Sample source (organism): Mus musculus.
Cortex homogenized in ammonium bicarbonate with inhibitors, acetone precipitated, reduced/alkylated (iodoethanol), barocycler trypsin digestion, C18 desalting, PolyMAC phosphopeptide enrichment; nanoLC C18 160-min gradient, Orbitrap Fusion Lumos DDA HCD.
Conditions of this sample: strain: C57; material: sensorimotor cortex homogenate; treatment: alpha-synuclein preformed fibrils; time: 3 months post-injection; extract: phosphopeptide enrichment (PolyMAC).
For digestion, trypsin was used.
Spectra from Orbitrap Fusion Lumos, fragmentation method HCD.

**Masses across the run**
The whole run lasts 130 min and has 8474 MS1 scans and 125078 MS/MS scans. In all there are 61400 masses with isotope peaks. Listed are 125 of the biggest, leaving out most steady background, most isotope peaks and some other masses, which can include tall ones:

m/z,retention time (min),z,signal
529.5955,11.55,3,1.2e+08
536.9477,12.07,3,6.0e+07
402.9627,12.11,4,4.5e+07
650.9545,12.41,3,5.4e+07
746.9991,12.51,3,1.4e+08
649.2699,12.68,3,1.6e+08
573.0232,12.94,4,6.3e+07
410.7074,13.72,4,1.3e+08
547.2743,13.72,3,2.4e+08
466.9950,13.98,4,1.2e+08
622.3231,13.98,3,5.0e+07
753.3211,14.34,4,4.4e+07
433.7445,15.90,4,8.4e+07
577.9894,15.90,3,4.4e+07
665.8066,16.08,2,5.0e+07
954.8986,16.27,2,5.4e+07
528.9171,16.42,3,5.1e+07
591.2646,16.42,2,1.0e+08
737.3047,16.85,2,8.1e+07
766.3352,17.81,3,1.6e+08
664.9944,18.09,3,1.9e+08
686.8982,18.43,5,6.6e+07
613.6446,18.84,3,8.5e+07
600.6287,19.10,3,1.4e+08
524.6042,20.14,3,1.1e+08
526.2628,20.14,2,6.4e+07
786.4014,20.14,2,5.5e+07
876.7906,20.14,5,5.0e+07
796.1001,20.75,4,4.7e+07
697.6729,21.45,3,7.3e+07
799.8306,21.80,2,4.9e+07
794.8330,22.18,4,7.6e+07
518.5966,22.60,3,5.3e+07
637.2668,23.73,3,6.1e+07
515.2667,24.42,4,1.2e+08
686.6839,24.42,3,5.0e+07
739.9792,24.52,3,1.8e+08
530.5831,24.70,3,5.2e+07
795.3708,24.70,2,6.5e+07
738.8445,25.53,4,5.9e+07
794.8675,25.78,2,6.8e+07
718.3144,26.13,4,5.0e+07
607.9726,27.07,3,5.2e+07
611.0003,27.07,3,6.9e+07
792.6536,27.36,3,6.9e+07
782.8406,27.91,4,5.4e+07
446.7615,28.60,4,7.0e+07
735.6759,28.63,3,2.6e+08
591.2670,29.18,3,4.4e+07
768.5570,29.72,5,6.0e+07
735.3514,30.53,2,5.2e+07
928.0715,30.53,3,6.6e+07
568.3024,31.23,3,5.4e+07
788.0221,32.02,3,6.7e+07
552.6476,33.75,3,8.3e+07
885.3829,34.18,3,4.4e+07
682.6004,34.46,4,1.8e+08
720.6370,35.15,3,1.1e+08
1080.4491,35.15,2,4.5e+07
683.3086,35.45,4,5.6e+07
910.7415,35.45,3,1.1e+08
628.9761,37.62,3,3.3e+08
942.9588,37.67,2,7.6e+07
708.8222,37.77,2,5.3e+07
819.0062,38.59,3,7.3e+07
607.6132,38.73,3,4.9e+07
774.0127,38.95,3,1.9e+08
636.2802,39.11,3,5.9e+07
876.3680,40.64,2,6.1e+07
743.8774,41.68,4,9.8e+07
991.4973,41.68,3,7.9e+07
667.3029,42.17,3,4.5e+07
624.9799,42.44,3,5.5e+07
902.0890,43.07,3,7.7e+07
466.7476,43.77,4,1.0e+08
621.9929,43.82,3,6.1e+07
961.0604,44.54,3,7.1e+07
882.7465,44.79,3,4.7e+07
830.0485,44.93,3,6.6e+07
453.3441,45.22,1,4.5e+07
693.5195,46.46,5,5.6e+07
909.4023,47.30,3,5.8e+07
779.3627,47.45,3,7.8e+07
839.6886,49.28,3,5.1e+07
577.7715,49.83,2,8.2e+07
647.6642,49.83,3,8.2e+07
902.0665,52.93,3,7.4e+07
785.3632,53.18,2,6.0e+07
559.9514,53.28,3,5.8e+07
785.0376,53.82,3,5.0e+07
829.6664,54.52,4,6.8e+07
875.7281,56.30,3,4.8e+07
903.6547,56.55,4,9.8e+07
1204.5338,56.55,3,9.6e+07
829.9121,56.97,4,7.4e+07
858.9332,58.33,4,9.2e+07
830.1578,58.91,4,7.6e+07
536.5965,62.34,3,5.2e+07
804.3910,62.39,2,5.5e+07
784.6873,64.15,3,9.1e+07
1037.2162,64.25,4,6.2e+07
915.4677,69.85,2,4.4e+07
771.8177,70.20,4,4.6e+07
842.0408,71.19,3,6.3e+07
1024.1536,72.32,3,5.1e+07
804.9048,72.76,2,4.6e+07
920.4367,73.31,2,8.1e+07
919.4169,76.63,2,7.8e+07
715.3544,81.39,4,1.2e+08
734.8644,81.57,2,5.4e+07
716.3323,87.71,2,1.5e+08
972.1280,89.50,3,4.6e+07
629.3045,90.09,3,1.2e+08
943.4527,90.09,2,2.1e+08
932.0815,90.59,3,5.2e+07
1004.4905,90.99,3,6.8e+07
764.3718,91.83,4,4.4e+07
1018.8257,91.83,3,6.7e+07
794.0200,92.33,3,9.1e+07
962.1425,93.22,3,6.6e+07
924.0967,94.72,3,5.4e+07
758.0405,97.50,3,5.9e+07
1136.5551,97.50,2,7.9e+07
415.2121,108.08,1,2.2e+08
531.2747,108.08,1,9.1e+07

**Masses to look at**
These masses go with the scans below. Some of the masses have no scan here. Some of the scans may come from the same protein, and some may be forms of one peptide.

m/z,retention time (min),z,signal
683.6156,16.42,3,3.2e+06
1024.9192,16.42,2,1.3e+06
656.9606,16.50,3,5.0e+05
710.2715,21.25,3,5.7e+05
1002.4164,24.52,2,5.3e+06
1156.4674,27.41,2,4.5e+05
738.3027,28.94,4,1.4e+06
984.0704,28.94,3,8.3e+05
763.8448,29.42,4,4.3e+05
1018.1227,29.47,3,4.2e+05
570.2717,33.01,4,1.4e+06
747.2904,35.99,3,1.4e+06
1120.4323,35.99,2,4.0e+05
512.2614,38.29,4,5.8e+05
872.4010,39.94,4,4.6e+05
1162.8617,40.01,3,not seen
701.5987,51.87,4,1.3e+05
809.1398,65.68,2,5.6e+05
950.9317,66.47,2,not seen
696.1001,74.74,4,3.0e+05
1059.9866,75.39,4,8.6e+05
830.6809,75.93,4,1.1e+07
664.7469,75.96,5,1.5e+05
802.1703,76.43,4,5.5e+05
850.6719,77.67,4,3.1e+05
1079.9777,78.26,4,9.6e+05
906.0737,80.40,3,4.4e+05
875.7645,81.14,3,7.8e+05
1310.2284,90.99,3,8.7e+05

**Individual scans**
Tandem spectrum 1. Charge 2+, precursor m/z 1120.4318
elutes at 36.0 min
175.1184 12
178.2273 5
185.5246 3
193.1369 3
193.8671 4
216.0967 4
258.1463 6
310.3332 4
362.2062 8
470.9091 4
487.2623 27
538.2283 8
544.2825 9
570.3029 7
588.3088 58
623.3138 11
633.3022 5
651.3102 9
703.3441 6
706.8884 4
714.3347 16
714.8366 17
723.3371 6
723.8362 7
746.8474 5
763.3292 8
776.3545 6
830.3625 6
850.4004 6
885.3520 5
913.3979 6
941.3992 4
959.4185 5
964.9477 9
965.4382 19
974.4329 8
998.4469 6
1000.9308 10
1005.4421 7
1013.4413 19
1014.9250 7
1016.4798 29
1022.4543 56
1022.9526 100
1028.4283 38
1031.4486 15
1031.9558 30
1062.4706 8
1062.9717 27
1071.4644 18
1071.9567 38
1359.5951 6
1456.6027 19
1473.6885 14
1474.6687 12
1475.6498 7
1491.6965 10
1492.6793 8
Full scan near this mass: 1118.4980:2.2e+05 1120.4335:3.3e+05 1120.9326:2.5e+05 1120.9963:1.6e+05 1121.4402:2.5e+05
Ranked matches: {"DSGLEDGRES[+79.9663]PS[+79.9663]FDTPSQR": "98%"}
Fragment matches:
175.1184 → y1
258.1463 → internal-SGL
487.2623 → y4
570.3029 → y5-H2O
588.3088 → y5
763.3292 → y13-H3PO4²⁺
830.3625 → b8
850.4004 → y7
885.3520 → y15-H3PO4²⁺
941.3992 → b9-H2O
1016.4798 → y9-H3PO4
1028.4283 → b10-H3PO4

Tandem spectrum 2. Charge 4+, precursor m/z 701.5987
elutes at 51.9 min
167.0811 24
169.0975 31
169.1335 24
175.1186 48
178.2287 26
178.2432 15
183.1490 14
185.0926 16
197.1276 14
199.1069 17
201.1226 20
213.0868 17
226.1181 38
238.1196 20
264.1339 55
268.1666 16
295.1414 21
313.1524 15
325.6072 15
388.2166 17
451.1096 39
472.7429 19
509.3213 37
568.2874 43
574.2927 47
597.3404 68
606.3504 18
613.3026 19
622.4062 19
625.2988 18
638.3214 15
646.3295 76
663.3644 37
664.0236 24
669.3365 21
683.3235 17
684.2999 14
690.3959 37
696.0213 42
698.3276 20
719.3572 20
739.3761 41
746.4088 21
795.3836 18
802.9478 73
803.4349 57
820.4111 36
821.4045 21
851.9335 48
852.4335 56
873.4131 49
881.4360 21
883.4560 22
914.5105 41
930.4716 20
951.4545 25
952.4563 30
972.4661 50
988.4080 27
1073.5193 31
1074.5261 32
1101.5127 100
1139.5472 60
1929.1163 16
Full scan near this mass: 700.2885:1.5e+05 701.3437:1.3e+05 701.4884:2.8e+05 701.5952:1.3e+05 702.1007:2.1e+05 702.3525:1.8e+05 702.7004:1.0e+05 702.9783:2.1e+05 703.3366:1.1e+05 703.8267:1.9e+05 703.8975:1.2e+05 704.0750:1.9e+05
Ranked matches: {"LSNGRTEDVEPQSVPLLARS[+79.9663]PSTNR": "90%"}
Fragment matches:
175.1186 → y1
201.1226 → b2
295.1414 → internal-PQS-H2O
313.1524 → internal-PQS
568.2874 → y15³⁺
574.2927 → y5
597.3404 → y11-H3PO4²⁺
646.3295 → y11²⁺
690.3959 → y13-H3PO4²⁺
698.3276 → b13-H2O²⁺
739.3761 → y13²⁺
802.9478 → y15-H3PO4²⁺
851.9335 → y15²⁺
852.4335 → y15²⁺ isotope
972.4661 → b9
1073.5193 → a10
1074.5261 → a10 isotope
1101.5127 → b10

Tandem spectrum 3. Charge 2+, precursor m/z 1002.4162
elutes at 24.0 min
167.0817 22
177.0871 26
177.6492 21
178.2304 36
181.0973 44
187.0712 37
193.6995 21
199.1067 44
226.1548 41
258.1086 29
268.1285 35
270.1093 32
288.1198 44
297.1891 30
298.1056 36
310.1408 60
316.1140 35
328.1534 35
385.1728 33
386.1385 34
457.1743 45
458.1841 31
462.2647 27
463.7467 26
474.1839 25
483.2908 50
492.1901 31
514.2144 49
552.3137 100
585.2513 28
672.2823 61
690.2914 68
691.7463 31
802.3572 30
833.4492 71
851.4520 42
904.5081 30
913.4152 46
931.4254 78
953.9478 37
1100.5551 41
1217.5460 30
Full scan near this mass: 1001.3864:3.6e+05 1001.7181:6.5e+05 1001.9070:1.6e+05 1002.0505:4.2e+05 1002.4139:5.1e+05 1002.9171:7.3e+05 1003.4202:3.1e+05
Ranked matches: {"KPASVS[+79.9663]PTTPTS[+79.9663]PTEGEAS": "55%", "KPASVS[+79.9663]PTT[+79.9663]PTSPTEGEAS": "10%", "KPASVSPTT[+79.9663]PTS[+79.9663]PTEGEAS": "10%", "KPASVS[+79.9663]PTTPT[+79.9663]SPTEGEAS": "5%"}
These differ only in where the modification sits.
Fragment matches under the best match:
177.0871 → y2
226.1548 → b2
258.1086 → internal-GEA
288.1198 → y3-H2O
297.1891 → b3
316.1140 → internal-EGE
385.1728 → internal-PTEG
474.1839 → y5-H2O
483.2908 → b5
492.1901 → y5
514.2144 → internal-PTEGE
552.3137 → b6-H3PO4
585.2513 → internal-PTEGEA
672.2823 → y7-H2O
690.2914 → y7
851.4520 → b9-H3PO4
931.4254 → b9-H2O

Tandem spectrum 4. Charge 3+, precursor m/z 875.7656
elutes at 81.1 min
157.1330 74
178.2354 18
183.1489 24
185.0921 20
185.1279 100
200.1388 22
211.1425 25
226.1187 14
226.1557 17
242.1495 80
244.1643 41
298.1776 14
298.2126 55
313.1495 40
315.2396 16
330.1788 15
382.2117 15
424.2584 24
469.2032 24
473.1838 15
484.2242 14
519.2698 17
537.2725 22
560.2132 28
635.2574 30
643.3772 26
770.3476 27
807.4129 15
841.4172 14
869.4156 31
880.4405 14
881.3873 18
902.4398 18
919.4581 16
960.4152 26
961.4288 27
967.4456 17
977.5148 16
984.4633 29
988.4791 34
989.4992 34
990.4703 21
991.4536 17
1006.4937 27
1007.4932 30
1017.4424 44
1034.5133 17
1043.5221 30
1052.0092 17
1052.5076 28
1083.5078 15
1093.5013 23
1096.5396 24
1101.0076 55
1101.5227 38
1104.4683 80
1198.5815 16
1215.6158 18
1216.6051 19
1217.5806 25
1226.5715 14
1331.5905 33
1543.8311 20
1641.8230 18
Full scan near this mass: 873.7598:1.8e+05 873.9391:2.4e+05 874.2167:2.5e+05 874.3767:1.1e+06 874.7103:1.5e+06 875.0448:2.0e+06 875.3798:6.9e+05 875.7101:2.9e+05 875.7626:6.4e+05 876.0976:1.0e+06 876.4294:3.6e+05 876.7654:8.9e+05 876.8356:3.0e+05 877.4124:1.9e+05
Ranked matches: {"ALIQPSQC[+57.0215]SPLVNISGPLDHSS[+79.9663]PK": "80%", "ALIQPSQC[+57.0215]SPLVNISGPLDHS[+79.9663]SPK": "10%"}
These differ only in where the modification sits.
Fragment matches under the best match:
157.1330 → a2
185.1279 → b2
226.1557 → y2-H2O
244.1643 → y2
298.1776 → internal-SPL
298.2126 → b3
313.1495 → internal-QPS
537.2725 → y5-H3PO4
560.2132 → internal-PSQC[+57.0215]S
635.2574 → y5
880.4405 → b8-H2O
919.4581 → y9-H3PO4
960.4152 → y8
1006.4937 → y10-H3PO4
1007.4932 → y10-H3PO4 isotope
1017.4424 → y9
1104.4683 → y10
1331.5905 → y12

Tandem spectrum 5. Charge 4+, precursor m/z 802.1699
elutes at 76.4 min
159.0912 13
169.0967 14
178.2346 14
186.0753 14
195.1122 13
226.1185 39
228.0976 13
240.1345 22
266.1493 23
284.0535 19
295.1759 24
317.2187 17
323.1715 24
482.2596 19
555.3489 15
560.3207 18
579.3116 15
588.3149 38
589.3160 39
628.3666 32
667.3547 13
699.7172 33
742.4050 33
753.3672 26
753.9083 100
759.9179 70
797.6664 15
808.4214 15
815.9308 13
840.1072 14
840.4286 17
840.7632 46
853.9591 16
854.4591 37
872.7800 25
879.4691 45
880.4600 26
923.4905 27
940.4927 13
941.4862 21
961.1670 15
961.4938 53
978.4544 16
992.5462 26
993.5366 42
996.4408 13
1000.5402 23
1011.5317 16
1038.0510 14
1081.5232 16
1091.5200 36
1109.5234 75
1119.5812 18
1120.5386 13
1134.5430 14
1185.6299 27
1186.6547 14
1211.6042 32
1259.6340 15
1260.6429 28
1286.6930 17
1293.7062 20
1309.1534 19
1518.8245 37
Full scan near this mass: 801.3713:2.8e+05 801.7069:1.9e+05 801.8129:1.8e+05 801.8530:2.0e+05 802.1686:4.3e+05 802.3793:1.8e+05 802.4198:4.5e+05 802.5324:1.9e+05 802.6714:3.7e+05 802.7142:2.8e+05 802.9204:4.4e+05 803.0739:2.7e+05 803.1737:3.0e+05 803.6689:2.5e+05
Ranked matches: {"SSAITS[+79.9663]PKGSLPPAALEPQTTVIHNPVDGIK": "35%", "SS[+79.9663]AITSPKGSLPPAALEPQTTVIHNPVDGIK": "25%", "S[+79.9663]SAITSPKGSLPPAALEPQTTVIHNPVDGIK": "20%", "SSAIT[+79.9663]SPKGSLPPAALEPQTTVIHNPVDGIK": "10%"}
These differ only in where the modification sits.
Fragment matches under the best match:
228.0976 → b3-H2O
240.1345 → internal-PAA
266.1493 → internal-PPA
317.2187 → y3
482.2596 → internal-PAALE
579.3116 → internal-PPAALE
628.3666 → y6
699.7172 → y20³⁺
742.4050 → y7
759.9179 → y14²⁺
797.6664 → p-H2O⁴⁺
815.9308 → y15-NH3²⁺
879.4691 → y8
992.5462 → y9
996.4408 → b10
1000.5402 → y19²⁺
1081.5232 → a11
1091.5200 → b11-H2O
1109.5234 → b11
1293.7062 → y12
1518.8245 → y14

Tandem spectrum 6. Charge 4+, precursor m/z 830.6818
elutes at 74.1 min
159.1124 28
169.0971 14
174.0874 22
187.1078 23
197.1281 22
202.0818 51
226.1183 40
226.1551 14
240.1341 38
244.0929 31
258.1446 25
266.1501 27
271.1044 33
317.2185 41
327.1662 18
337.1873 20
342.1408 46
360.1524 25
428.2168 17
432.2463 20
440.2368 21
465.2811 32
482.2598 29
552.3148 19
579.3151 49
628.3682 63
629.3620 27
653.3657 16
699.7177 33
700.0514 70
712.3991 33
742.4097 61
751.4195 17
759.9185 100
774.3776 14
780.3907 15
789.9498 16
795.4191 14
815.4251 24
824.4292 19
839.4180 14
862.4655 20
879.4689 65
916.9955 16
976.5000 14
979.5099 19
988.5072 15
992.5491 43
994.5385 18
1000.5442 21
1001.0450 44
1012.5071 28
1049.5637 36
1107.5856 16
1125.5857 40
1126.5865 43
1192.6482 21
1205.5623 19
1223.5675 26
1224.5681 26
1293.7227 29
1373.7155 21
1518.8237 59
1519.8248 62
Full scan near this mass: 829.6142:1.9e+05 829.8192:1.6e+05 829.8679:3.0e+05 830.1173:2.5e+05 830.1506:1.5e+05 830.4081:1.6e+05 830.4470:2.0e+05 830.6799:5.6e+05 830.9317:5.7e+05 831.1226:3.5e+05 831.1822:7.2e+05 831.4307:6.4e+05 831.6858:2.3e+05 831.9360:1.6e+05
Ranked matches: {"NSSAITS[+79.9663]PKGSLPPAALEPQTTVIHNPVDGIK": "80%", "NSSAITSPKGS[+79.9663]LPPAALEPQTTVIHNPVDGIK": "5%", "NSSAIT[+79.9663]SPKGSLPPAALEPQTTVIHNPVDGIK": "5%"}
These differ only in where the modification sits.
Fragment matches under the best match:
159.1124 → y3²⁺
169.0971 → internal-PA
174.0874 → a2
197.1281 → internal-PV
202.0818 → b2
226.1183 → internal-PQ
226.1551 → internal-PK
240.1341 → internal-PAA
258.1446 → internal-GSL
266.1501 → internal-PPA
271.1044 → b3-H2O
317.2185 → y3
327.1662 → internal-PQT
337.1873 → internal-PPAA
342.1408 → b4-H2O
360.1524 → b4
428.2168 → internal-PQTT
432.2463 → y4
440.2368 → y8²⁺
482.2598 → internal-PAALE
579.3151 → internal-PPAALE
628.3682 → y6
699.7177 → y20³⁺
700.0514 → y20³⁺ isotope
742.4097 → y7
759.9185 → y14²⁺
815.4251 → y15-H2O²⁺
824.4292 → y15²⁺
879.4689 → y8
992.5491 → y9
1000.5442 → y19²⁺
1001.0450 → y19²⁺ isotope
1012.5071 → b11-H3PO4
1125.5857 → b12-H3PO4
1126.5865 → b12-H3PO4 isotope
1205.5623 → b12-H2O
1223.5675 → b12
1224.5681 → b12 isotope
1293.7227 → y12
1373.7155 → y26²⁺
1518.8237 → y14
1519.8248 → y14 isotope

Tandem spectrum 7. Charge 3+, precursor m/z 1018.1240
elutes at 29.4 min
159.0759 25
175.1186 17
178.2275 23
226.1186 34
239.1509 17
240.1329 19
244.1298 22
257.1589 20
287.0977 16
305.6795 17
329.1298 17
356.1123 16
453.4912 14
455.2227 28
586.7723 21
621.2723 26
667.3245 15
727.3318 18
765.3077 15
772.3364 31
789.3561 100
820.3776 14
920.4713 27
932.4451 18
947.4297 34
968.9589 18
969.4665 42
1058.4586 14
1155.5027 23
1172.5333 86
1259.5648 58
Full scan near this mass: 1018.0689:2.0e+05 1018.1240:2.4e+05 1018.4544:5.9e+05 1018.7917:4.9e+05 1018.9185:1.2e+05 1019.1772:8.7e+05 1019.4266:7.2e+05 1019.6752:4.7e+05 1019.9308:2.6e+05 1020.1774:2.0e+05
Ranked matches: {"KQS[+79.9663]EPNSMDKNAGQVVSPQSAPAC[+57.0215]AENK": "45%", "KQSEPNS[+79.9663]MDKNAGQVVSPQSAPAC[+57.0215]AENK": "30%", "KQSEPNSMDKNAGQVVS[+79.9663]PQSAPAC[+57.0215]AENK": "15%"}
These differ only in where the modification sits.
Fragment matches under the best match:
159.0759 → internal-SA
226.1186 → internal-PQ
239.1509 → b2-H2O
240.1329 → b2-NH3
244.1298 → y2-NH3
257.1589 → b2
329.1298 → internal-PAC[+57.0215]
455.2227 → b4-H3PO4
586.7723 → y11²⁺
621.2723 → y5
772.3364 → y7-NH3
789.3561 → y7
947.4297 → y9
969.4665 → y19-H2O²⁺
1058.4586 → y10-NH3
1155.5027 → y11-NH3
1172.5333 → y11
1259.5648 → y12

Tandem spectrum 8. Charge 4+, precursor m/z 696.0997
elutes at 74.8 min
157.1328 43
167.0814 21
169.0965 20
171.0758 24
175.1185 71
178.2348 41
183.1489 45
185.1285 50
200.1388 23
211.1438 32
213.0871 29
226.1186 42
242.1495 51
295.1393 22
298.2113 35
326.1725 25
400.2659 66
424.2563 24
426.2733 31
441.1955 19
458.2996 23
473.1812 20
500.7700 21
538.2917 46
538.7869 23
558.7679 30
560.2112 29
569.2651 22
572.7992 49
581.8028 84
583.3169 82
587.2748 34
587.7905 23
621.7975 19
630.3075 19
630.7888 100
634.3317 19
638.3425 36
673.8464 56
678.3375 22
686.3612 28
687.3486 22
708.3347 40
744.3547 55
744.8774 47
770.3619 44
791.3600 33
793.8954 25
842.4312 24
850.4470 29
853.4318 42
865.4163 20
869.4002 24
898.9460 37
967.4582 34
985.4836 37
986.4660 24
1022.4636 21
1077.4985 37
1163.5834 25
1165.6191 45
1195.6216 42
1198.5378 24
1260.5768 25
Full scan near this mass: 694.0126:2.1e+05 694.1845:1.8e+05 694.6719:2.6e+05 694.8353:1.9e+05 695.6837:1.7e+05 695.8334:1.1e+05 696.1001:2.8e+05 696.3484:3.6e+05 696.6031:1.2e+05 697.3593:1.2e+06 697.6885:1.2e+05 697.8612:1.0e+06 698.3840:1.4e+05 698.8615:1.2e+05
Ranked matches: {"ALIQPSQC[+57.0215]SPLVNISGPLDHSS[+79.9663]PKR": "80%", "ALIQPSQC[+57.0215]SPLVNISGPLDHS[+79.9663]SPKR": "15%"}
These differ only in where the modification sits.
Fragment matches under the best match:
157.1328 → a2
175.1185 → y1
183.1489 → internal-PL-CO
185.1285 → b2
211.1438 → internal-PL
226.1186 → internal-QP
242.1495 → internal-IQ
298.2113 → b3
326.1725 → internal-PLD
400.2659 → y3
424.2563 → internal-PLVN
426.2733 → b4
473.1812 → internal-PSQC[+57.0215]
538.2917 → y10-H3PO4²⁺
558.7679 → y9²⁺
560.2112 → internal-PSQC[+57.0215]S
581.8028 → y11-H3PO4²⁺
587.2748 → y10²⁺
621.7975 → y22⁴⁺
630.7888 → y11²⁺
638.3425 → y12-H3PO4²⁺
678.3375 → y12-H2O²⁺
744.3547 → y13²⁺
791.3600 → y6
793.8954 → y14²⁺
898.9460 → y16²⁺
967.4582 → b9-H2O
985.4836 → b9
1077.4985 → y19-H2O²⁺
1195.6216 → b11
1260.5768 → y11

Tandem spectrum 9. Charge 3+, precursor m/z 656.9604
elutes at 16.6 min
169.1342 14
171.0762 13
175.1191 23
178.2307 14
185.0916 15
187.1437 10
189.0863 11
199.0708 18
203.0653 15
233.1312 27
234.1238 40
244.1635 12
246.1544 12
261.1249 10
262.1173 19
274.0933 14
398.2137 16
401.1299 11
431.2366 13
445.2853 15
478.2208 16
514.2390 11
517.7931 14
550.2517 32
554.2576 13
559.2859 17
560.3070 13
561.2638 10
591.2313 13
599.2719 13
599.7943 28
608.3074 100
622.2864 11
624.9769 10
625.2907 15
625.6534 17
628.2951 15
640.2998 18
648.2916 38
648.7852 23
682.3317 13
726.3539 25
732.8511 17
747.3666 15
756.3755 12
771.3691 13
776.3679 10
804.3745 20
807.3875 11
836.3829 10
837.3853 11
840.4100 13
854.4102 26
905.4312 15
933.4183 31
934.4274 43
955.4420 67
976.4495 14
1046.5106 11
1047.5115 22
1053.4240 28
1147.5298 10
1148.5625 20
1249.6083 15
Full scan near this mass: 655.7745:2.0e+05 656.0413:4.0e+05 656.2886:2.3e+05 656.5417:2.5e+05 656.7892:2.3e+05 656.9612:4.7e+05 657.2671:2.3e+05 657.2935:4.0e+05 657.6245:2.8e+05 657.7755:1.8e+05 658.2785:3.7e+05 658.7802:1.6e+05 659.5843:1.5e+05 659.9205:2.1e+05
Ranked matches: {"ESSDSTNTTIEDEDAKAR": "90%"}
Fragment matches:
175.1191 → y1
189.0863 → a2
199.0708 → b2-H2O
246.1544 → y2
401.1299 → b4-H2O
445.2853 → y4
560.3070 → y5
804.3745 → y7
933.4183 → y8
1046.5106 → y9
1147.5298 → y10

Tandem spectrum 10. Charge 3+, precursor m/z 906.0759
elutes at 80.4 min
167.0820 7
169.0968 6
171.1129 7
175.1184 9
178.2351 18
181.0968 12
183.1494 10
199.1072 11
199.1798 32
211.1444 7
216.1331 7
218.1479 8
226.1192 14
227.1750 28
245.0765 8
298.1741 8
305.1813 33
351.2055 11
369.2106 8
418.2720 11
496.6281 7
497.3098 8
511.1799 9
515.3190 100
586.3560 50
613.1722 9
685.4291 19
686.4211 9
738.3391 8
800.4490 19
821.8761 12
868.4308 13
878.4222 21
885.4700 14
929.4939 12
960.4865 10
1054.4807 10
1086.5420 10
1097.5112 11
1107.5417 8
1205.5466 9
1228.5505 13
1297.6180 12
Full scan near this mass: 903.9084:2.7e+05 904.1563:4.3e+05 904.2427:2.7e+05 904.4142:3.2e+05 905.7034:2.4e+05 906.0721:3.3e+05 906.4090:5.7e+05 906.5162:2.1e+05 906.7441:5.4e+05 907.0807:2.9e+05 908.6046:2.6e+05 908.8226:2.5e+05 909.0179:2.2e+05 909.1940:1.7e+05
Ranked matches: {"LILTDNGSAPTFC[+57.0215]S[+79.9663]DDEDVAPLSAK": "80%", "LILTDNGSAPT[+79.9663]FC[+57.0215]SDDEDVAPLSAK": "5%"}
These differ only in where the modification sits.
Fragment matches under the best match:
169.0968 → internal-AP
171.1129 → internal-VA
181.0968 → internal-PT-H2O
183.1494 → internal-PL-CO
199.1072 → internal-PT
199.1798 → a2
211.1444 → internal-PL
218.1479 → y2
227.1750 → b2
245.0765 → internal-DE
298.1741 → internal-PLS
305.1813 → y3
369.2106 → internal-APLS
418.2720 → y4
497.3098 → y5-H2O
515.3190 → y5
586.3560 → y6
685.4291 → y7
800.4490 → y8
868.4308 → b9-NH3
885.4700 → b9
929.4939 → y9

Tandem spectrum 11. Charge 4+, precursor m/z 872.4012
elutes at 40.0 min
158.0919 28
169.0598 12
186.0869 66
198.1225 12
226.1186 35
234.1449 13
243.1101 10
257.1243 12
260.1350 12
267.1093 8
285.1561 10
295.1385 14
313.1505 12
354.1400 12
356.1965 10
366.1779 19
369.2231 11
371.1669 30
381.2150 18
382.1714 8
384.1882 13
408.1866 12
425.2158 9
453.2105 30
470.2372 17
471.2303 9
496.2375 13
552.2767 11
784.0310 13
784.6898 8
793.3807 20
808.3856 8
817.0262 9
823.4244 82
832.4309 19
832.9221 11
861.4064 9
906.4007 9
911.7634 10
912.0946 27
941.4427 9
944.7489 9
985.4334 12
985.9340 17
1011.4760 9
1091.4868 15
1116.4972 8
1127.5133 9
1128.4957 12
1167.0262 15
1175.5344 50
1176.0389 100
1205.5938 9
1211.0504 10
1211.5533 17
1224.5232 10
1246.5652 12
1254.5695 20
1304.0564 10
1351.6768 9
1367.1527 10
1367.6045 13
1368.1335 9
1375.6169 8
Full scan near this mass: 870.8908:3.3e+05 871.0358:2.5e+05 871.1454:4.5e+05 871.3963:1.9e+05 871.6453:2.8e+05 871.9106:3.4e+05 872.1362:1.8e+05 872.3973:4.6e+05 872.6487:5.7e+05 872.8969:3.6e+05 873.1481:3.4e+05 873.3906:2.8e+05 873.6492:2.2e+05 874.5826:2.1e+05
Ranked matches: {"NAGQVVSPQSAPAC[+57.0215]AENKNDVSRENS[+79.9663]TVDFSK": "40%", "NAGQVVSPQSAPAC[+57.0215]AENKNDVS[+79.9663]RENSTVDFSK": "25%", "NAGQVVSPQSAPAC[+57.0215]AENKNDVSRENST[+79.9663]VDFSK": "25%"}
These differ only in where the modification sits.
Fragment matches under the best match:
158.0919 → a2
169.0598 → b2-NH3
186.0869 → b2
234.1449 → y2
243.1101 → b3
257.1243 → internal-AGQ
285.1561 → internal-GQV
295.1385 → internal-SPQ-H2O
313.1505 → internal-SPQ
354.1400 → b4-NH3
371.1669 → b4
381.2150 → y3
384.1882 → internal-PQSA
453.2105 → b5-NH3
470.2372 → b5
496.2375 → y4
552.2767 → b6-NH3
1011.4760 → y18-H3PO4²⁺
1091.4868 → y19-H3PO4²⁺
1175.5344 → y21-H3PO4²⁺
1176.0389 → y21-H3PO4²⁺ isotope
1211.0504 → y22-H3PO4²⁺
1211.5533 → y22-H3PO4²⁺ isotope
1224.5232 → y21²⁺
1246.5652 → b24-H2O²⁺
1254.5695 → y23-H3PO4²⁺
1367.1527 → y25-H3PO4²⁺
1367.6045 → y24²⁺

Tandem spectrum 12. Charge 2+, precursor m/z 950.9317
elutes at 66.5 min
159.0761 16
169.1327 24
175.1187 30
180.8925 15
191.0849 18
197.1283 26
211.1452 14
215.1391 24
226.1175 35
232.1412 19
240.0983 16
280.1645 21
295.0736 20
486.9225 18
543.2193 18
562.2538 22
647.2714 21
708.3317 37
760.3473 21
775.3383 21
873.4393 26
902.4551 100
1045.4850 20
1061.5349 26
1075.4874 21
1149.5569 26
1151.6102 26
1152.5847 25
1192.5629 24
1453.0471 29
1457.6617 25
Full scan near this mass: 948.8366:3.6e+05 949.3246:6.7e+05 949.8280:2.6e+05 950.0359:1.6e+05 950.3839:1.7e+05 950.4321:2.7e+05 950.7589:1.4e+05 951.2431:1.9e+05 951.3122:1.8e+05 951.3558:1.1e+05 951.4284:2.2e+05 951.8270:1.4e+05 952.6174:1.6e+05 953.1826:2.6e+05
Ranked matches: {"LTLTS[+79.9663]DESTLIEDGNGR": "60%", "LTLT[+79.9663]SDESTLIEDGNGR": "20%", "LTLTSDES[+79.9663]TLIEDGNGR": "5%"}
These differ only in where the modification sits.
Fragment matches under the best match:
175.1187 → y1
197.1283 → b2-H2O
215.1391 → b2
232.1412 → y2
647.2714 → y6
760.3473 → y7
873.4393 → y8
1061.5349 → y10

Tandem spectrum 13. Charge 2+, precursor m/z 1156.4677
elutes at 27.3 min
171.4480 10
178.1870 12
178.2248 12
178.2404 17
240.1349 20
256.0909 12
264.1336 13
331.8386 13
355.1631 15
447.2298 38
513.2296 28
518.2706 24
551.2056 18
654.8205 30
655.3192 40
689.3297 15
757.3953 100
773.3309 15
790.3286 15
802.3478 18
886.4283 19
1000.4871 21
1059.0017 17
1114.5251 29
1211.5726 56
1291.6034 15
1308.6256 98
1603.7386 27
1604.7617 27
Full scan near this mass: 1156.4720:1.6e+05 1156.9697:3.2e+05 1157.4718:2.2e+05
Ranked matches: {"AS[+79.9663]VASDPES[+79.9663]PPGGNEPAAASGQR": "50%", "ASVAS[+79.9663]DPES[+79.9663]PPGGNEPAAASGQR": "50%"}
These differ only in where the modification sits.
Fragment matches under the best match:
240.1349 → b3-H3PO4
447.2298 → y4
513.2296 → b6-H3PO4
518.2706 → y5
654.8205 → y14²⁺
655.3192 → y14²⁺ isotope
689.3297 → y15-H3PO4²⁺
757.3953 → y8
886.4283 → y9
1000.4871 → y10
1114.5251 → y12
1211.5726 → y13
1291.6034 → y14-NH3
1308.6256 → y14
1603.7386 → y17-H3PO4

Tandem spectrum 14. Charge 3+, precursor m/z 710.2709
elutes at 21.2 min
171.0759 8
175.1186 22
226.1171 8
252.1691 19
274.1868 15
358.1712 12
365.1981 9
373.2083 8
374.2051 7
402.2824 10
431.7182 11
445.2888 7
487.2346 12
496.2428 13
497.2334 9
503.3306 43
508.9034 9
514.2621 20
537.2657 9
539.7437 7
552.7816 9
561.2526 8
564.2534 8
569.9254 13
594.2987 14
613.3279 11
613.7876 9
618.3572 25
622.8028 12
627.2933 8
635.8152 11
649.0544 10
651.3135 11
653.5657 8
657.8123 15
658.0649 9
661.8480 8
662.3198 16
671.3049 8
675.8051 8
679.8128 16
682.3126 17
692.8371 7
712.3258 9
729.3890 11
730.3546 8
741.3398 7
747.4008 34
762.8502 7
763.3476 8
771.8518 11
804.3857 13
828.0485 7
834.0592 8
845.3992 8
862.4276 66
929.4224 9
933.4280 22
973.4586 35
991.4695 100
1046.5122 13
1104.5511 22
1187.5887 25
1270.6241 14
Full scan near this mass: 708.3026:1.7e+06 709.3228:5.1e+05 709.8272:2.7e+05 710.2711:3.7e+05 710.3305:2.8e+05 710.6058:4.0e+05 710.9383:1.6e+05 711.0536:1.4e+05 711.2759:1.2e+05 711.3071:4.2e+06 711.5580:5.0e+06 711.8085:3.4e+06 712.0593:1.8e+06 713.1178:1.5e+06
Ranked matches: {"ESS[+79.9663]DS[+79.9663]TNTTIEDEDAKAR": "20%", "ES[+79.9663]SDS[+79.9663]TNTTIEDEDAKAR": "15%", "ES[+79.9663]S[+79.9663]DSTNTTIEDEDAKAR": "15%", "ESS[+79.9663]DST[+79.9663]NTTIEDEDAKAR": "10%"}
These differ only in where the modification sits.
Fragment matches under the best match:
175.1186 → y1
445.2888 → y4
804.3857 → y7
933.4280 → y8
1046.5122 → y9

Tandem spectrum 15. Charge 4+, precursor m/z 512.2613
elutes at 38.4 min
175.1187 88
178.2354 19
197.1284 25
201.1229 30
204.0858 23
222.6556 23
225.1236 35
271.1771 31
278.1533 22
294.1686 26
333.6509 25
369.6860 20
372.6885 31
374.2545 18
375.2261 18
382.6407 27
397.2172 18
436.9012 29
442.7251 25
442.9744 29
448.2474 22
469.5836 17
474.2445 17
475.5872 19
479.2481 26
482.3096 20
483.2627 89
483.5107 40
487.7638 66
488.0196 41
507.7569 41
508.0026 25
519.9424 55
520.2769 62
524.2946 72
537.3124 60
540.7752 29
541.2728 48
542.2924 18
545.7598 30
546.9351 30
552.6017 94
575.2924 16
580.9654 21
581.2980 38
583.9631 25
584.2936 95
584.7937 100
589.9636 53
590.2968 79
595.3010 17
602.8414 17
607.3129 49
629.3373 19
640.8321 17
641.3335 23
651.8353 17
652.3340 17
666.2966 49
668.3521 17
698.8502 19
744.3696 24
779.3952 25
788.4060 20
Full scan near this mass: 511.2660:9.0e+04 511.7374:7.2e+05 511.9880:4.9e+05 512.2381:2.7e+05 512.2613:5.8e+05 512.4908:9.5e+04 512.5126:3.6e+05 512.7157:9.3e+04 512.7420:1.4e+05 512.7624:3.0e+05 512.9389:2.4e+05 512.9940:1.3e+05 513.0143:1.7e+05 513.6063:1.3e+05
Ranked matches: {"ALRNS[+79.9663]PKNEVLHTDIMK": "99%"}
Fragment matches:
278.1533 → y2
372.6885 → y6²⁺
375.2261 → b7-H3PO4²⁺
475.5872 → y12³⁺
487.7638 → p-H3PO4⁴⁺
507.7569 → p-H2O⁴⁺
508.0026 → p-NH3⁴⁺
524.2946 → b5-H3PO4
545.7598 → b9²⁺
552.6017 → b14³⁺
590.2968 → b15³⁺
602.8414 → b11-H3PO4²⁺
607.3129 → y5
651.8353 → b11²⁺
652.3340 → b11²⁺ isotope
744.3696 → y6

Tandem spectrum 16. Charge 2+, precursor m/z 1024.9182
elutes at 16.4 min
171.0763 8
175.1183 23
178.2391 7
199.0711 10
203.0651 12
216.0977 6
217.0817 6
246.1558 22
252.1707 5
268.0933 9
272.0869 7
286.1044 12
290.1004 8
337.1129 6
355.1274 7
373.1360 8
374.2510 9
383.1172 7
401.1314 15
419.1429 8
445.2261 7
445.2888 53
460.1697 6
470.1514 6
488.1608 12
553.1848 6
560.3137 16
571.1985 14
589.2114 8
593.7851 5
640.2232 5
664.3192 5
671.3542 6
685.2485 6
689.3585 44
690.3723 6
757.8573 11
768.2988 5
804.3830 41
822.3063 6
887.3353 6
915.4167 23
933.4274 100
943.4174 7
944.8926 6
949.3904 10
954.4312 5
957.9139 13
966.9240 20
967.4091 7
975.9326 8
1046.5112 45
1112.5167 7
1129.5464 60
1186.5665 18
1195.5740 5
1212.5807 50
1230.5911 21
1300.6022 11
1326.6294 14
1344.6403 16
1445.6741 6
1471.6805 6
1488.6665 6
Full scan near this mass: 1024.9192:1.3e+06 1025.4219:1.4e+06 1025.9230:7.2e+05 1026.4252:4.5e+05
Relative to scan 9, the neutral mass is about 79.96 Da heavier. Recurring here: that scan's y1, y2, y4, y5, y7, y8 and y9.
Ranked matches: {"ESSDSTNTT[+79.9663]IEDEDAKAR": "95%"}
Fragment matches:
175.1183 → y1
199.0711 → b2-H2O
203.0651 → internal-SD
216.0977 → internal-TN
217.0817 → b2
246.1558 → y2
272.0869 → internal-SSD-H2O
286.1044 → b3-H2O
290.1004 → internal-SSD
374.2510 → y3
401.1314 → b4-H2O
419.1429 → b4
445.2888 → y4
488.1608 → b5-H2O
560.3137 → y5
589.2114 → b6-H2O
671.3542 → y6-H2O
689.3585 → y6
804.3830 → y7
822.3063 → b8
915.4167 → y8-H2O
933.4274 → y8
975.9326 → p-H3PO4²⁺
1046.5112 → y9
1129.5464 → y10-H3PO4
1230.5911 → y11-H3PO4
1344.6403 → y12-H3PO4
1445.6741 → y13-H3PO4

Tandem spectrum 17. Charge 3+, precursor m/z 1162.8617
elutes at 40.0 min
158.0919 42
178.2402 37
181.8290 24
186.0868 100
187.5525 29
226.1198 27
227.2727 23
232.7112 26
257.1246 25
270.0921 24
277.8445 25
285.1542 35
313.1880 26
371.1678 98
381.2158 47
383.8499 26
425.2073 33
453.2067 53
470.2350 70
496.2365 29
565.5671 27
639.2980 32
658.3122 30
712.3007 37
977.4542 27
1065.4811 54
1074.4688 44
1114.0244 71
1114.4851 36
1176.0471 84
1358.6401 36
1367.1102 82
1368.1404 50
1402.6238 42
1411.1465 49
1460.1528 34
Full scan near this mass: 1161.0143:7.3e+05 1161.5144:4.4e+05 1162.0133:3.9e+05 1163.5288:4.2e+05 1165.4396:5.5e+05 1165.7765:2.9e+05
Ranked matches: {"NAGQVVSPQSAPAC[+57.0215]AENKNDVSRENS[+79.9663]TVDFSK": "15%", "NAGQVVSPQSAPAC[+57.0215]AENKNDVS[+79.9663]RENSTVDFSK": "15%", "NAGQVVSPQSAPAC[+57.0215]AENKNDVSRENST[+79.9663]VDFSK": "10%", "NAGQVVS[+79.9663]PQSAPAC[+57.0215]AENKNDVSRENSTVDFSK": "10%"}
These differ only in where the modification sits.
Fragment matches under the best match:
158.0919 → a2
186.0868 → b2
257.1246 → internal-AGQ
285.1542 → internal-GQV
371.1678 → b4
381.2158 → y3
453.2067 → b5-NH3
470.2350 → b5
496.2365 → y4
639.2980 → b7-NH3
1367.1102 → y25-H3PO4²⁺
1460.1528 → y27-H3PO4²⁺

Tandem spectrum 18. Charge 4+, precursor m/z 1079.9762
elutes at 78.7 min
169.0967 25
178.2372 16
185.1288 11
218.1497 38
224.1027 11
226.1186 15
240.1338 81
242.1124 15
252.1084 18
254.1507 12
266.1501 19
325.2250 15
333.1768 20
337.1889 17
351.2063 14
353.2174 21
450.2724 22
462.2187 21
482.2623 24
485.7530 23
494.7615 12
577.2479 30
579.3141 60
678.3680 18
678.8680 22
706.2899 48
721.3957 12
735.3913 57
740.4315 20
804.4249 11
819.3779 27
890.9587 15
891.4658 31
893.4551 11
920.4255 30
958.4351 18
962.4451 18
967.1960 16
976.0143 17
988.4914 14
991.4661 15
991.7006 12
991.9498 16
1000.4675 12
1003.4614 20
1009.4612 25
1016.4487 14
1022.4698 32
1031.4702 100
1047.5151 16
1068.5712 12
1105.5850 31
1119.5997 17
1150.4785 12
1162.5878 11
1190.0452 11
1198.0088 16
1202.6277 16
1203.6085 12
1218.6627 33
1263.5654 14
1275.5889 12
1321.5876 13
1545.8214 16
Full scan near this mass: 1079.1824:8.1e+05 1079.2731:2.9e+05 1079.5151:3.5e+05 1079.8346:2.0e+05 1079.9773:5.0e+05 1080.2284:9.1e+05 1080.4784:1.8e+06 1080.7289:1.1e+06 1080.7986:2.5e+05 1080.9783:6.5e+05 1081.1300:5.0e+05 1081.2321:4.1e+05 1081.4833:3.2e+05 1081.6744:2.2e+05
Ranked matches: {"GS[+79.9663]LPPAALEPQTTVIHNPVDGIKESSDS[+79.9663]TNT[+79.9663]TIEDEDAK": "5%", "GS[+79.9663]LPPAALEPQTTVIHNPVDGIKESS[+79.9663]DSTNT[+79.9663]TIEDEDAK": "5%", "GS[+79.9663]LPPAALEPQTTVIHNPVDGIKES[+79.9663]SDSTNT[+79.9663]TIEDEDAK": "5%", "GS[+79.9663]LPPAALEPQTTVIHNPVDGIKESS[+79.9663]DS[+79.9663]TNTTIEDEDAK": "5%"}
These differ only in where the modification sits.
Fragment matches under the best match:
218.1497 → y2
240.1338 → b3-H3PO4
266.1501 → internal-PPA
333.1768 → y3
337.1889 → b4-H3PO4
353.2174 → internal-PAAL
450.2724 → internal-PPAAL
462.2187 → y4
482.2623 → internal-PAALE
577.2479 → y5
579.3141 → internal-PPAALE
706.2899 → y6
819.3779 → y7
920.4255 → y8
1003.4614 → y9-H3PO4

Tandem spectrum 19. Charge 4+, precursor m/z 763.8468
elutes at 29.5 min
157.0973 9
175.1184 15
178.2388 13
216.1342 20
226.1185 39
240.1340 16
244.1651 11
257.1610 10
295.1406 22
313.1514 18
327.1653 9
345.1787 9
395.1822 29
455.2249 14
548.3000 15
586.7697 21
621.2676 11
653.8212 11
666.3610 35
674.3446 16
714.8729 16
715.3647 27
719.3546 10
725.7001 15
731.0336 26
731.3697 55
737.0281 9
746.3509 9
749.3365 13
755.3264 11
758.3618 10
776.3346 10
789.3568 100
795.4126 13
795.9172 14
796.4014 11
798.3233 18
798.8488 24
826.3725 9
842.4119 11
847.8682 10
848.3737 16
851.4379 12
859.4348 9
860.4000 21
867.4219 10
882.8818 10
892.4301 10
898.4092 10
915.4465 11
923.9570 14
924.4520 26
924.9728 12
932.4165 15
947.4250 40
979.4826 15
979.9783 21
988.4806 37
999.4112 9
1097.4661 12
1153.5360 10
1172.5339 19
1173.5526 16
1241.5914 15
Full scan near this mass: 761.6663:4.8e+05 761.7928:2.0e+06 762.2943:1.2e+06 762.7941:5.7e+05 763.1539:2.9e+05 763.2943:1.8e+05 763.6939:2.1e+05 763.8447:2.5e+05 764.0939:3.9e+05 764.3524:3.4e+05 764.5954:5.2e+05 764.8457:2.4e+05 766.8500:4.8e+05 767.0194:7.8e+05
Ranked matches: {"KQSEPNS[+79.9663]MDKNAGQVVSPQSAPAC[+57.0215]AENK": "50%", "KQS[+79.9663]EPNSMDKNAGQVVSPQSAPAC[+57.0215]AENK": "40%"}
These differ only in where the modification sits.
Fragment matches under the best match:
240.1340 → b2-NH3
257.1610 → b2
295.1406 → internal-SPQ-H2O
313.1514 → internal-SPQ
327.1653 → b3-NH3
395.1822 → y7²⁺
455.2249 → b4-H2O
586.7697 → y11²⁺
621.2676 → y5
749.3365 → b14-H3PO4²⁺
755.3264 → b21³⁺
789.3568 → y7
798.3233 → b14²⁺
847.8682 → b15²⁺
848.3737 → b15²⁺ isotope
860.4000 → y8
932.4165 → b17-NH3²⁺
947.4250 → y9
999.4112 → b9-H3PO4
1172.5339 → y11
1241.5914 → y24-H3PO4²⁺

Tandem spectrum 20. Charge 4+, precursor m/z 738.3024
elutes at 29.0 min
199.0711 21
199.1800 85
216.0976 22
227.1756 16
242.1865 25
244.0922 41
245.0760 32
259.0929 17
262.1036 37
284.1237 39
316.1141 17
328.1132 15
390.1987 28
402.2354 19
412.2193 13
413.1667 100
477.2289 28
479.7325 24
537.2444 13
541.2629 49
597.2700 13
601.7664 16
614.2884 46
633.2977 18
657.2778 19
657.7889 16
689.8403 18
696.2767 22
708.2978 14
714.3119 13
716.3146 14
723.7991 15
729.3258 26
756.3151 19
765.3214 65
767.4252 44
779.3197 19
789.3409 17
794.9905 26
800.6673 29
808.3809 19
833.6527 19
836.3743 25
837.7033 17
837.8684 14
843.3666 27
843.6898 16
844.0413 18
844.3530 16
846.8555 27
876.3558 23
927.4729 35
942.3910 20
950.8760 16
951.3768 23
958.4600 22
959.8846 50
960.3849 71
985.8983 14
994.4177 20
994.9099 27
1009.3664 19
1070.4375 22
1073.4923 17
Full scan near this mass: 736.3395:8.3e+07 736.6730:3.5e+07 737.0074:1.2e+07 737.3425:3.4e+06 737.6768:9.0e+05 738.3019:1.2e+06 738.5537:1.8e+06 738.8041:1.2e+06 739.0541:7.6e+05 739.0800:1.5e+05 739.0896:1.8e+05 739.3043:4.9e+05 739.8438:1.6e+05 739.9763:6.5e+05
Ranked matches: {"LLKPGEEPS[+79.9663]EYT[+79.9663]DEEDTKDHSKQD": "95%"}
Fragment matches:
199.1800 → a2
227.1756 → b2
244.0922 → y2-H2O
245.0760 → y2-NH3
262.1036 → y2
284.1237 → internal-PGE
316.1141 → internal-GEE
390.1987 → y3
412.2193 → internal-KPGE
413.1667 → internal-PGEE
477.2289 → y4
479.7325 → y8²⁺
537.2444 → y9²⁺
597.2700 → y5-NH3
601.7664 → y10²⁺
614.2884 → y5
657.2778 → y11-H2O²⁺
723.7991 → y12²⁺
729.3258 → y6
765.3214 → y13-H3PO4²⁺
767.4252 → b7
846.8555 → y14-H3PO4²⁺
958.4600 → y8
1073.4923 → y9

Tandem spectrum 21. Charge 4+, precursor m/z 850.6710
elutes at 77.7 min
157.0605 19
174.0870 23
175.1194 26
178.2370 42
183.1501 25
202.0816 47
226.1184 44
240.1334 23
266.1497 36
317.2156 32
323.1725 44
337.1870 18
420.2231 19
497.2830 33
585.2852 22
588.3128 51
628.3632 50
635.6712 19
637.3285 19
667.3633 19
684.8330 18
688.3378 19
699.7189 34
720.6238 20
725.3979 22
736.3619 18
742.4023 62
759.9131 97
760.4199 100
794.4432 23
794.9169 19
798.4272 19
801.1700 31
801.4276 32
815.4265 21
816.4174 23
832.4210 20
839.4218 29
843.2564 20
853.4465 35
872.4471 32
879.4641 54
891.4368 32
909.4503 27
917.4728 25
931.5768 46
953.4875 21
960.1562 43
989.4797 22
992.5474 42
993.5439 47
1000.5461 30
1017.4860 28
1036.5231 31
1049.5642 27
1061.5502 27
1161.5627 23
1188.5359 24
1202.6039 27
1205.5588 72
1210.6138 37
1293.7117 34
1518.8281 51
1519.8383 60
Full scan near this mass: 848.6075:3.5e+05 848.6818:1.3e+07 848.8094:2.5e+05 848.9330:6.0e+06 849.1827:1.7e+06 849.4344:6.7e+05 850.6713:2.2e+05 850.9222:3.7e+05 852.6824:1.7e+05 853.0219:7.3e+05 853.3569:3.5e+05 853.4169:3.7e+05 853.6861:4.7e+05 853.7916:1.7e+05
Ranked matches: {"NSS[+79.9663]AITS[+79.9663]PKGSLPPAALEPQTTVIHNPVDGIK": "30%", "NSSAITS[+79.9663]PKGS[+79.9663]LPPAALEPQTTVIHNPVDGIK": "20%", "NSSAIT[+79.9663]S[+79.9663]PKGSLPPAALEPQTTVIHNPVDGIK": "15%", "NSS[+79.9663]AITSPKGS[+79.9663]LPPAALEPQTTVIHNPVDGIK": "10%"}
These differ only in where the modification sits.
Fragment matches under the best match:
174.0870 → a2
202.0816 → b2
240.1334 → internal-PAA
266.1497 → internal-PPA
317.2156 → y3
337.1870 → internal-PPAA
628.3632 → y6
667.3633 → y19³⁺
699.7189 → y20³⁺
742.4023 → y7
759.9131 → y14²⁺
760.4199 → y14²⁺ isotope
815.4265 → y15-H2O²⁺
879.4641 → y8
992.5474 → y9
993.5439 → y9 isotope
1000.5461 → y19²⁺
1205.5588 → b12-H3PO4
1293.7117 → y12
1518.8281 → y14
1519.8383 → y14 isotope

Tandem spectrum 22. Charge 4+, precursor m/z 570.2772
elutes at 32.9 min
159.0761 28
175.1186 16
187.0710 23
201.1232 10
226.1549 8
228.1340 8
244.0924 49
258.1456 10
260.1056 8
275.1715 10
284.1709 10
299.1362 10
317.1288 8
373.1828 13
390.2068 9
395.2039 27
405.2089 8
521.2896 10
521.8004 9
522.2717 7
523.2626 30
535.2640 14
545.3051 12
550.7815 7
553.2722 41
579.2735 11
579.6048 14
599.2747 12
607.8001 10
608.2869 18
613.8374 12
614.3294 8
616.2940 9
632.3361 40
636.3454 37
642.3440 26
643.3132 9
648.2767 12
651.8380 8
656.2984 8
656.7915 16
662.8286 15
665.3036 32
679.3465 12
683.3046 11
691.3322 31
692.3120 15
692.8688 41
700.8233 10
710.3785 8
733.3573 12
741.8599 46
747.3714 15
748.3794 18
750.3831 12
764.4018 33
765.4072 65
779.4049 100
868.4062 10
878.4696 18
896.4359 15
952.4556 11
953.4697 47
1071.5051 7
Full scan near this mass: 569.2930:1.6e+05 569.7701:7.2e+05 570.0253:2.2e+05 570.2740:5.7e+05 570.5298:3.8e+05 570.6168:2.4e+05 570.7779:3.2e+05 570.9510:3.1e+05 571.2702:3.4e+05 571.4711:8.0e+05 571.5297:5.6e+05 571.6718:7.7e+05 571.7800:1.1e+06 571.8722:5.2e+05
Ranked matches: {"ESRPT[+79.9663]PPKGANNAVFSGNVQK": "90%"}
Fragment matches:
258.1456 → y2-NH3
275.1715 → y2
317.1288 → b5-H2O²⁺
373.1828 → b3
390.2068 → y7²⁺
545.3051 → y5
553.2722 → b5-H3PO4
599.2747 → b11-H2O²⁺
608.2869 → b11²⁺
614.3294 → y6-H2O
632.3361 → y6
651.8380 → b13-H3PO4²⁺
656.2984 → b12-H2O²⁺
656.7915 → b12-NH3²⁺
665.3036 → b12²⁺
692.3120 → b13-NH3²⁺
700.8233 → b13²⁺
747.3714 → b7-H3PO4
779.4049 → y7
878.4696 → y8
896.4359 → y17-NH3²⁺
953.4697 → y18²⁺
Likely co-fragmented peptide: DAGMQLQGYR, charge 2, m/z 569.77; its peaks: y1 175.1186, b2 187.0710, b3 244.0924, y3 395.2039, y4 523.2626, y5 636.3454, y6 764.4018

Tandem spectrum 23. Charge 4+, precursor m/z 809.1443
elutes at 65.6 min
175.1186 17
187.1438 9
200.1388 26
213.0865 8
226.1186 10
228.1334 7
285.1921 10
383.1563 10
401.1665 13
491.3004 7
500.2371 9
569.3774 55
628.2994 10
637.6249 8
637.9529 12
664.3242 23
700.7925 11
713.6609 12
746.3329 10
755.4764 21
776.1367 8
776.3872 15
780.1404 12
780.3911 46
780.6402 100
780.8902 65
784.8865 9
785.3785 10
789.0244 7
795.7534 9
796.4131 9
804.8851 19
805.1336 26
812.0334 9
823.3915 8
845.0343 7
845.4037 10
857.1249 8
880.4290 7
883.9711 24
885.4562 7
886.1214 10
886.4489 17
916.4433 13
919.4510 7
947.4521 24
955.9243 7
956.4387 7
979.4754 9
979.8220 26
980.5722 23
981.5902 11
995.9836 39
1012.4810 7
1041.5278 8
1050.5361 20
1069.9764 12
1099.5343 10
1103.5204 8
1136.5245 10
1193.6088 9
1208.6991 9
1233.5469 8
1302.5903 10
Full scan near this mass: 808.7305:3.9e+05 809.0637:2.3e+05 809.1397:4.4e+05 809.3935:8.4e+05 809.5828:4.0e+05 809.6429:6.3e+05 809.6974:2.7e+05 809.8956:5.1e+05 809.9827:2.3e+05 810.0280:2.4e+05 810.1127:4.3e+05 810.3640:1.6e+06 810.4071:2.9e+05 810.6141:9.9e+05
Ranked matches: {"QAGS[+79.9663]HSNSFRLSN[+0.9840]GRTEDVEPQSVPLLAR": "30%", "QAGS[+79.9663]HSNSFRLSNGRTEDVEPQSVPLLAR at M+1": "25%", "QAGSHS[+79.9663]NSFRLSNGRTEDVEPQSVPLLAR at M+1": "20%", "QAGSHSNS[+79.9663]FRLSNGRTEDVEPQSVPLLAR at M+1": "10%"}
Fragment matches under the best match:
175.1186 → y1
285.1921 → y5²⁺
569.3774 → y5
755.4764 → y7
795.7534 → y21³⁺
804.8851 → p-NH3⁴⁺
805.1336 → p-NH3⁴⁺ isotope
883.9711 → y16²⁺
1208.6991 → y11

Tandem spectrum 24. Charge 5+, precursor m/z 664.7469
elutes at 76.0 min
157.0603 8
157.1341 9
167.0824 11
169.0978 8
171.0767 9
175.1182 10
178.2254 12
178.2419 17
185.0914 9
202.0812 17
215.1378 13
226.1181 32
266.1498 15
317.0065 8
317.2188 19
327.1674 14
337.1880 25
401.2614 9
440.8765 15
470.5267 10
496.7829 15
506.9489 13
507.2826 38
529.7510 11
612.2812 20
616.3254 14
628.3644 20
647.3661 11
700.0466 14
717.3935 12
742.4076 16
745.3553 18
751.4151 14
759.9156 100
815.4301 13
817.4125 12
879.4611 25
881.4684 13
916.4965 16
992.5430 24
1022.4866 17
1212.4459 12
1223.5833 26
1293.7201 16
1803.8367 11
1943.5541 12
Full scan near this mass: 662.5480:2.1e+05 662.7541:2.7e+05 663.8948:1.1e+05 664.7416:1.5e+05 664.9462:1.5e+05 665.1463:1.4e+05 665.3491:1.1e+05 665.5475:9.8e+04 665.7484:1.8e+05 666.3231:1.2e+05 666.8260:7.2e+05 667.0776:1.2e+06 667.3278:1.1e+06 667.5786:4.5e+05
Ranked matches: {"NSSAITS[+79.9663]PKGSLPPAALEPQTTVIHNPVDGIK": "50%", "NSS[+79.9663]AITSPKGSLPPAALEPQTTVIHNPVDGIK": "15%", "NSSAITSPKGS[+79.9663]LPPAALEPQTTVIHNPVDGIK": "10%", "NSSAIT[+79.9663]SPKGSLPPAALEPQTTVIHNPVDGIK": "10%"}
These differ only in where the modification sits.
Fragment matches under the best match:
169.0978 → internal-PA
202.0812 → b2
215.1378 → internal-IT
226.1181 → internal-PQ
266.1498 → internal-PPA
317.2188 → y3
327.1674 → internal-PQT
337.1880 → internal-PPAA
496.7829 → y9²⁺
506.9489 → y14³⁺
612.2812 → b12²⁺
628.3644 → y6
647.3661 → y12²⁺
742.4076 → y7
751.4151 → y14-NH3²⁺
759.9156 → y14²⁺
815.4301 → y15-H2O²⁺
879.4611 → y8
916.4965 → y17²⁺
992.5430 → y9
1223.5833 → b12
1293.7201 → y12

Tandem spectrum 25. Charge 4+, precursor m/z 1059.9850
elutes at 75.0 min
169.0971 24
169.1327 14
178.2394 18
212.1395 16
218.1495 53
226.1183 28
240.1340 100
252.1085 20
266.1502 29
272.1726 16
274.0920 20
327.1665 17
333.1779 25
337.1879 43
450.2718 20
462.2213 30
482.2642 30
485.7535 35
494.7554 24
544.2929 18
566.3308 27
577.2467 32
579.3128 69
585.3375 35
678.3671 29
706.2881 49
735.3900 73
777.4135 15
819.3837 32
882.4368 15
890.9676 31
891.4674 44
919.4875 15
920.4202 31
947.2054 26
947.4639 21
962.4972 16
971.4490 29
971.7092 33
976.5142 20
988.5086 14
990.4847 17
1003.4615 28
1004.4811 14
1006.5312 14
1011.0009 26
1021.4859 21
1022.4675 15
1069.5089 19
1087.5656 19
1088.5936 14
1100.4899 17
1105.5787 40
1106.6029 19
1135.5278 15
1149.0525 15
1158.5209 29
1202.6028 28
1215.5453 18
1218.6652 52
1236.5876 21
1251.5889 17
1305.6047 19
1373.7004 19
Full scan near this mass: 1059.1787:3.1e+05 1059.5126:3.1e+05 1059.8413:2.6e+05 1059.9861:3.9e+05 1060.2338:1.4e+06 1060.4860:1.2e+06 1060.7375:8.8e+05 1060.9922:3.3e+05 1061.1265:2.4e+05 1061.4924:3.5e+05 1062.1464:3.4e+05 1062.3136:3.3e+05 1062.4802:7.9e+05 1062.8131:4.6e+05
Ranked matches: {"GS[+79.9663]LPPAALEPQTTVIHNPVDGIKESSDS[+79.9663]TNTTIEDEDAK": "20%", "GS[+79.9663]LPPAALEPQTTVIHNPVDGIKESS[+79.9663]DSTNTTIEDEDAK": "15%", "GS[+79.9663]LPPAALEPQTTVIHNPVDGIKES[+79.9663]SDSTNTTIEDEDAK": "15%", "GS[+79.9663]LPPAALEPQTT[+79.9663]VIHNPVDGIKESSDSTNTTIEDEDAK": "10%"}
These differ only in where the modification sits.
Fragment matches under the best match:
218.1495 → y2
240.1340 → b3-H3PO4
266.1502 → internal-PPA
327.1665 → internal-PQT
333.1779 → y3
337.1879 → b4-H3PO4
450.2718 → internal-PPAAL
462.2213 → y4
482.2642 → internal-PAALE
577.2467 → y5
579.3128 → internal-PPAALE
706.2881 → y6
819.3837 → y7
920.4202 → y8
1003.4615 → y9-H2O
1021.4859 → y9
1135.5278 → y10
1305.6047 → y12-H3PO4

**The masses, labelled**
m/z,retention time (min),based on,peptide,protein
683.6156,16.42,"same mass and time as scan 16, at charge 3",ESSDSTNTT[+79.9663]IEDEDAKAR,Camk2b
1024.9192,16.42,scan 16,ESSDSTNTT[+79.9663]IEDEDAKAR,Camk2b
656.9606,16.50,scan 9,ESSDSTNTTIEDEDAKAR,Camk2b
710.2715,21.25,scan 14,ESS[+79.9663]DS[+79.9663]TNTTIEDEDAKAR (only a guess),"Camk2b, if the peptide is right"
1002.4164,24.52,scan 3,KPASVS[+79.9663]PTTPTS[+79.9663]PTEGEAS (uncertain),"Dync1li1, if the peptide is right"
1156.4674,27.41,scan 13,AS[+79.9663]VASDPES[+79.9663]PPGGNEPAAASGQR (site uncertain),Rnmt
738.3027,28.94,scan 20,LLKPGEEPS[+79.9663]EYT[+79.9663]DEEDTKDHSKQD,Pgrmc2
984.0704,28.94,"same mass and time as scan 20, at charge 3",LLKPGEEPS[+79.9663]EYT[+79.9663]DEEDTKDHSKQD,Pgrmc2
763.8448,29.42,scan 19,KQSEPNS[+79.9663]MDKNAGQVVSPQSAPAC[+57.0215]AENK (site uncertain),Slc4a10
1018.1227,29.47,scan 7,KQS[+79.9663]EPNSMDKNAGQVVSPQSAPAC[+57.0215]AENK (site uncertain),Slc4a10
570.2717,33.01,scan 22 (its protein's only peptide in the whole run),ESRPT[+79.9663]PPKGANNAVFSGNVQK,Btbd8 (rests on one peptide)
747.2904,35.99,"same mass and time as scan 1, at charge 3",DSGLEDGRES[+79.9663]PS[+79.9663]FDTPSQR,Slc4a10
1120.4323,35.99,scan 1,DSGLEDGRES[+79.9663]PS[+79.9663]FDTPSQR,Slc4a10
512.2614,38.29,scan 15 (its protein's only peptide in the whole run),ALRNS[+79.9663]PKNEVLHTDIMK,Bicral (rests on one peptide)
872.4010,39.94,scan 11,NAGQVVSPQSAPAC[+57.0215]AENKNDVSRENS[+79.9663]TVDFSK (site uncertain),Slc4a10
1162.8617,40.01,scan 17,NAGQVVSPQSAPAC[+57.0215]AENKNDVSRENS[+79.9663]TVDFSK (only a guess),"Slc4a10, if the peptide is right"
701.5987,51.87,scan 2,LSNGRTEDVEPQSVPLLARS[+79.9663]PSTNR,Ptpra
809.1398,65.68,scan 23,QAGS[+79.9663]HSNSFRLSN[+0.9840]GRTEDVEPQSVPLLAR (only a guess),"Ptpra, if the peptide is right"
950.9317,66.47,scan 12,LTLTS[+79.9663]DESTLIEDGNGR (site uncertain),Serinc1
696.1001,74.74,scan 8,ALIQPSQC[+57.0215]SPLVNISGPLDHSS[+79.9663]PKR (site uncertain),Kcnh7
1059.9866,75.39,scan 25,GS[+79.9663]LPPAALEPQTTVIHNPVDGIKESSDS[+79.9663]TNTTIEDEDAK (only a guess),"Camk2b, if the peptide is right"
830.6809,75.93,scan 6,NSSAITS[+79.9663]PKGSLPPAALEPQTTVIHNPVDGIK (site uncertain),Camk2b
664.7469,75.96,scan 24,NSSAITS[+79.9663]PKGSLPPAALEPQTTVIHNPVDGIK (site uncertain),Camk2b
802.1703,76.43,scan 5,SSAITS[+79.9663]PKGSLPPAALEPQTTVIHNPVDGIK (site uncertain),Camk2b
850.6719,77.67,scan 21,NSS[+79.9663]AITS[+79.9663]PKGSLPPAALEPQTTVIHNPVDGIK (only a guess),"Camk2b, if the peptide is right"
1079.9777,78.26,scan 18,GS[+79.9663]LPPAALEPQTTVIHNPVDGIKESSDS[+79.9663]TNT[+79.9663]TIEDEDAK (only a guess),"Camk2b, if the peptide is right"
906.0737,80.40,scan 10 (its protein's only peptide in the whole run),LILTDNGSAPTFC[+57.0215]S[+79.9663]DDEDVAPLSAK (site uncertain),Fam193a (rests on one peptide)
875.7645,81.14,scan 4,ALIQPSQC[+57.0215]SPLVNISGPLDHSS[+79.9663]PK (site uncertain),Kcnh7
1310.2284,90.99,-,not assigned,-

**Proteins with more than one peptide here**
- Scans 1, 7, 11 and 19: 3 peptides of Sodium-driven chloride bicarbonate exchanger (Slc4a10, Q5DTL9). These scans cover residues 80-98 and 245-286 of its 1118 residues. Scan 17 may belong here too.
- Scans 4 and 8: 2 peptides of Voltage-gated inwardly rectifying potassium channel KCNH7 (Kcnh7, Q9ER47). These scans cover residues 218-242 of its 1195 residues.
- Scans 5, 6, 9, 16 and 24: 3 peptides of Calcium/calmodulin-dependent protein kinase type II subunit beta (Camk2b, P28652). These scans cover residues 361-410 of its 542 residues. Scans 14, 18, 21 and 25 may belong here too.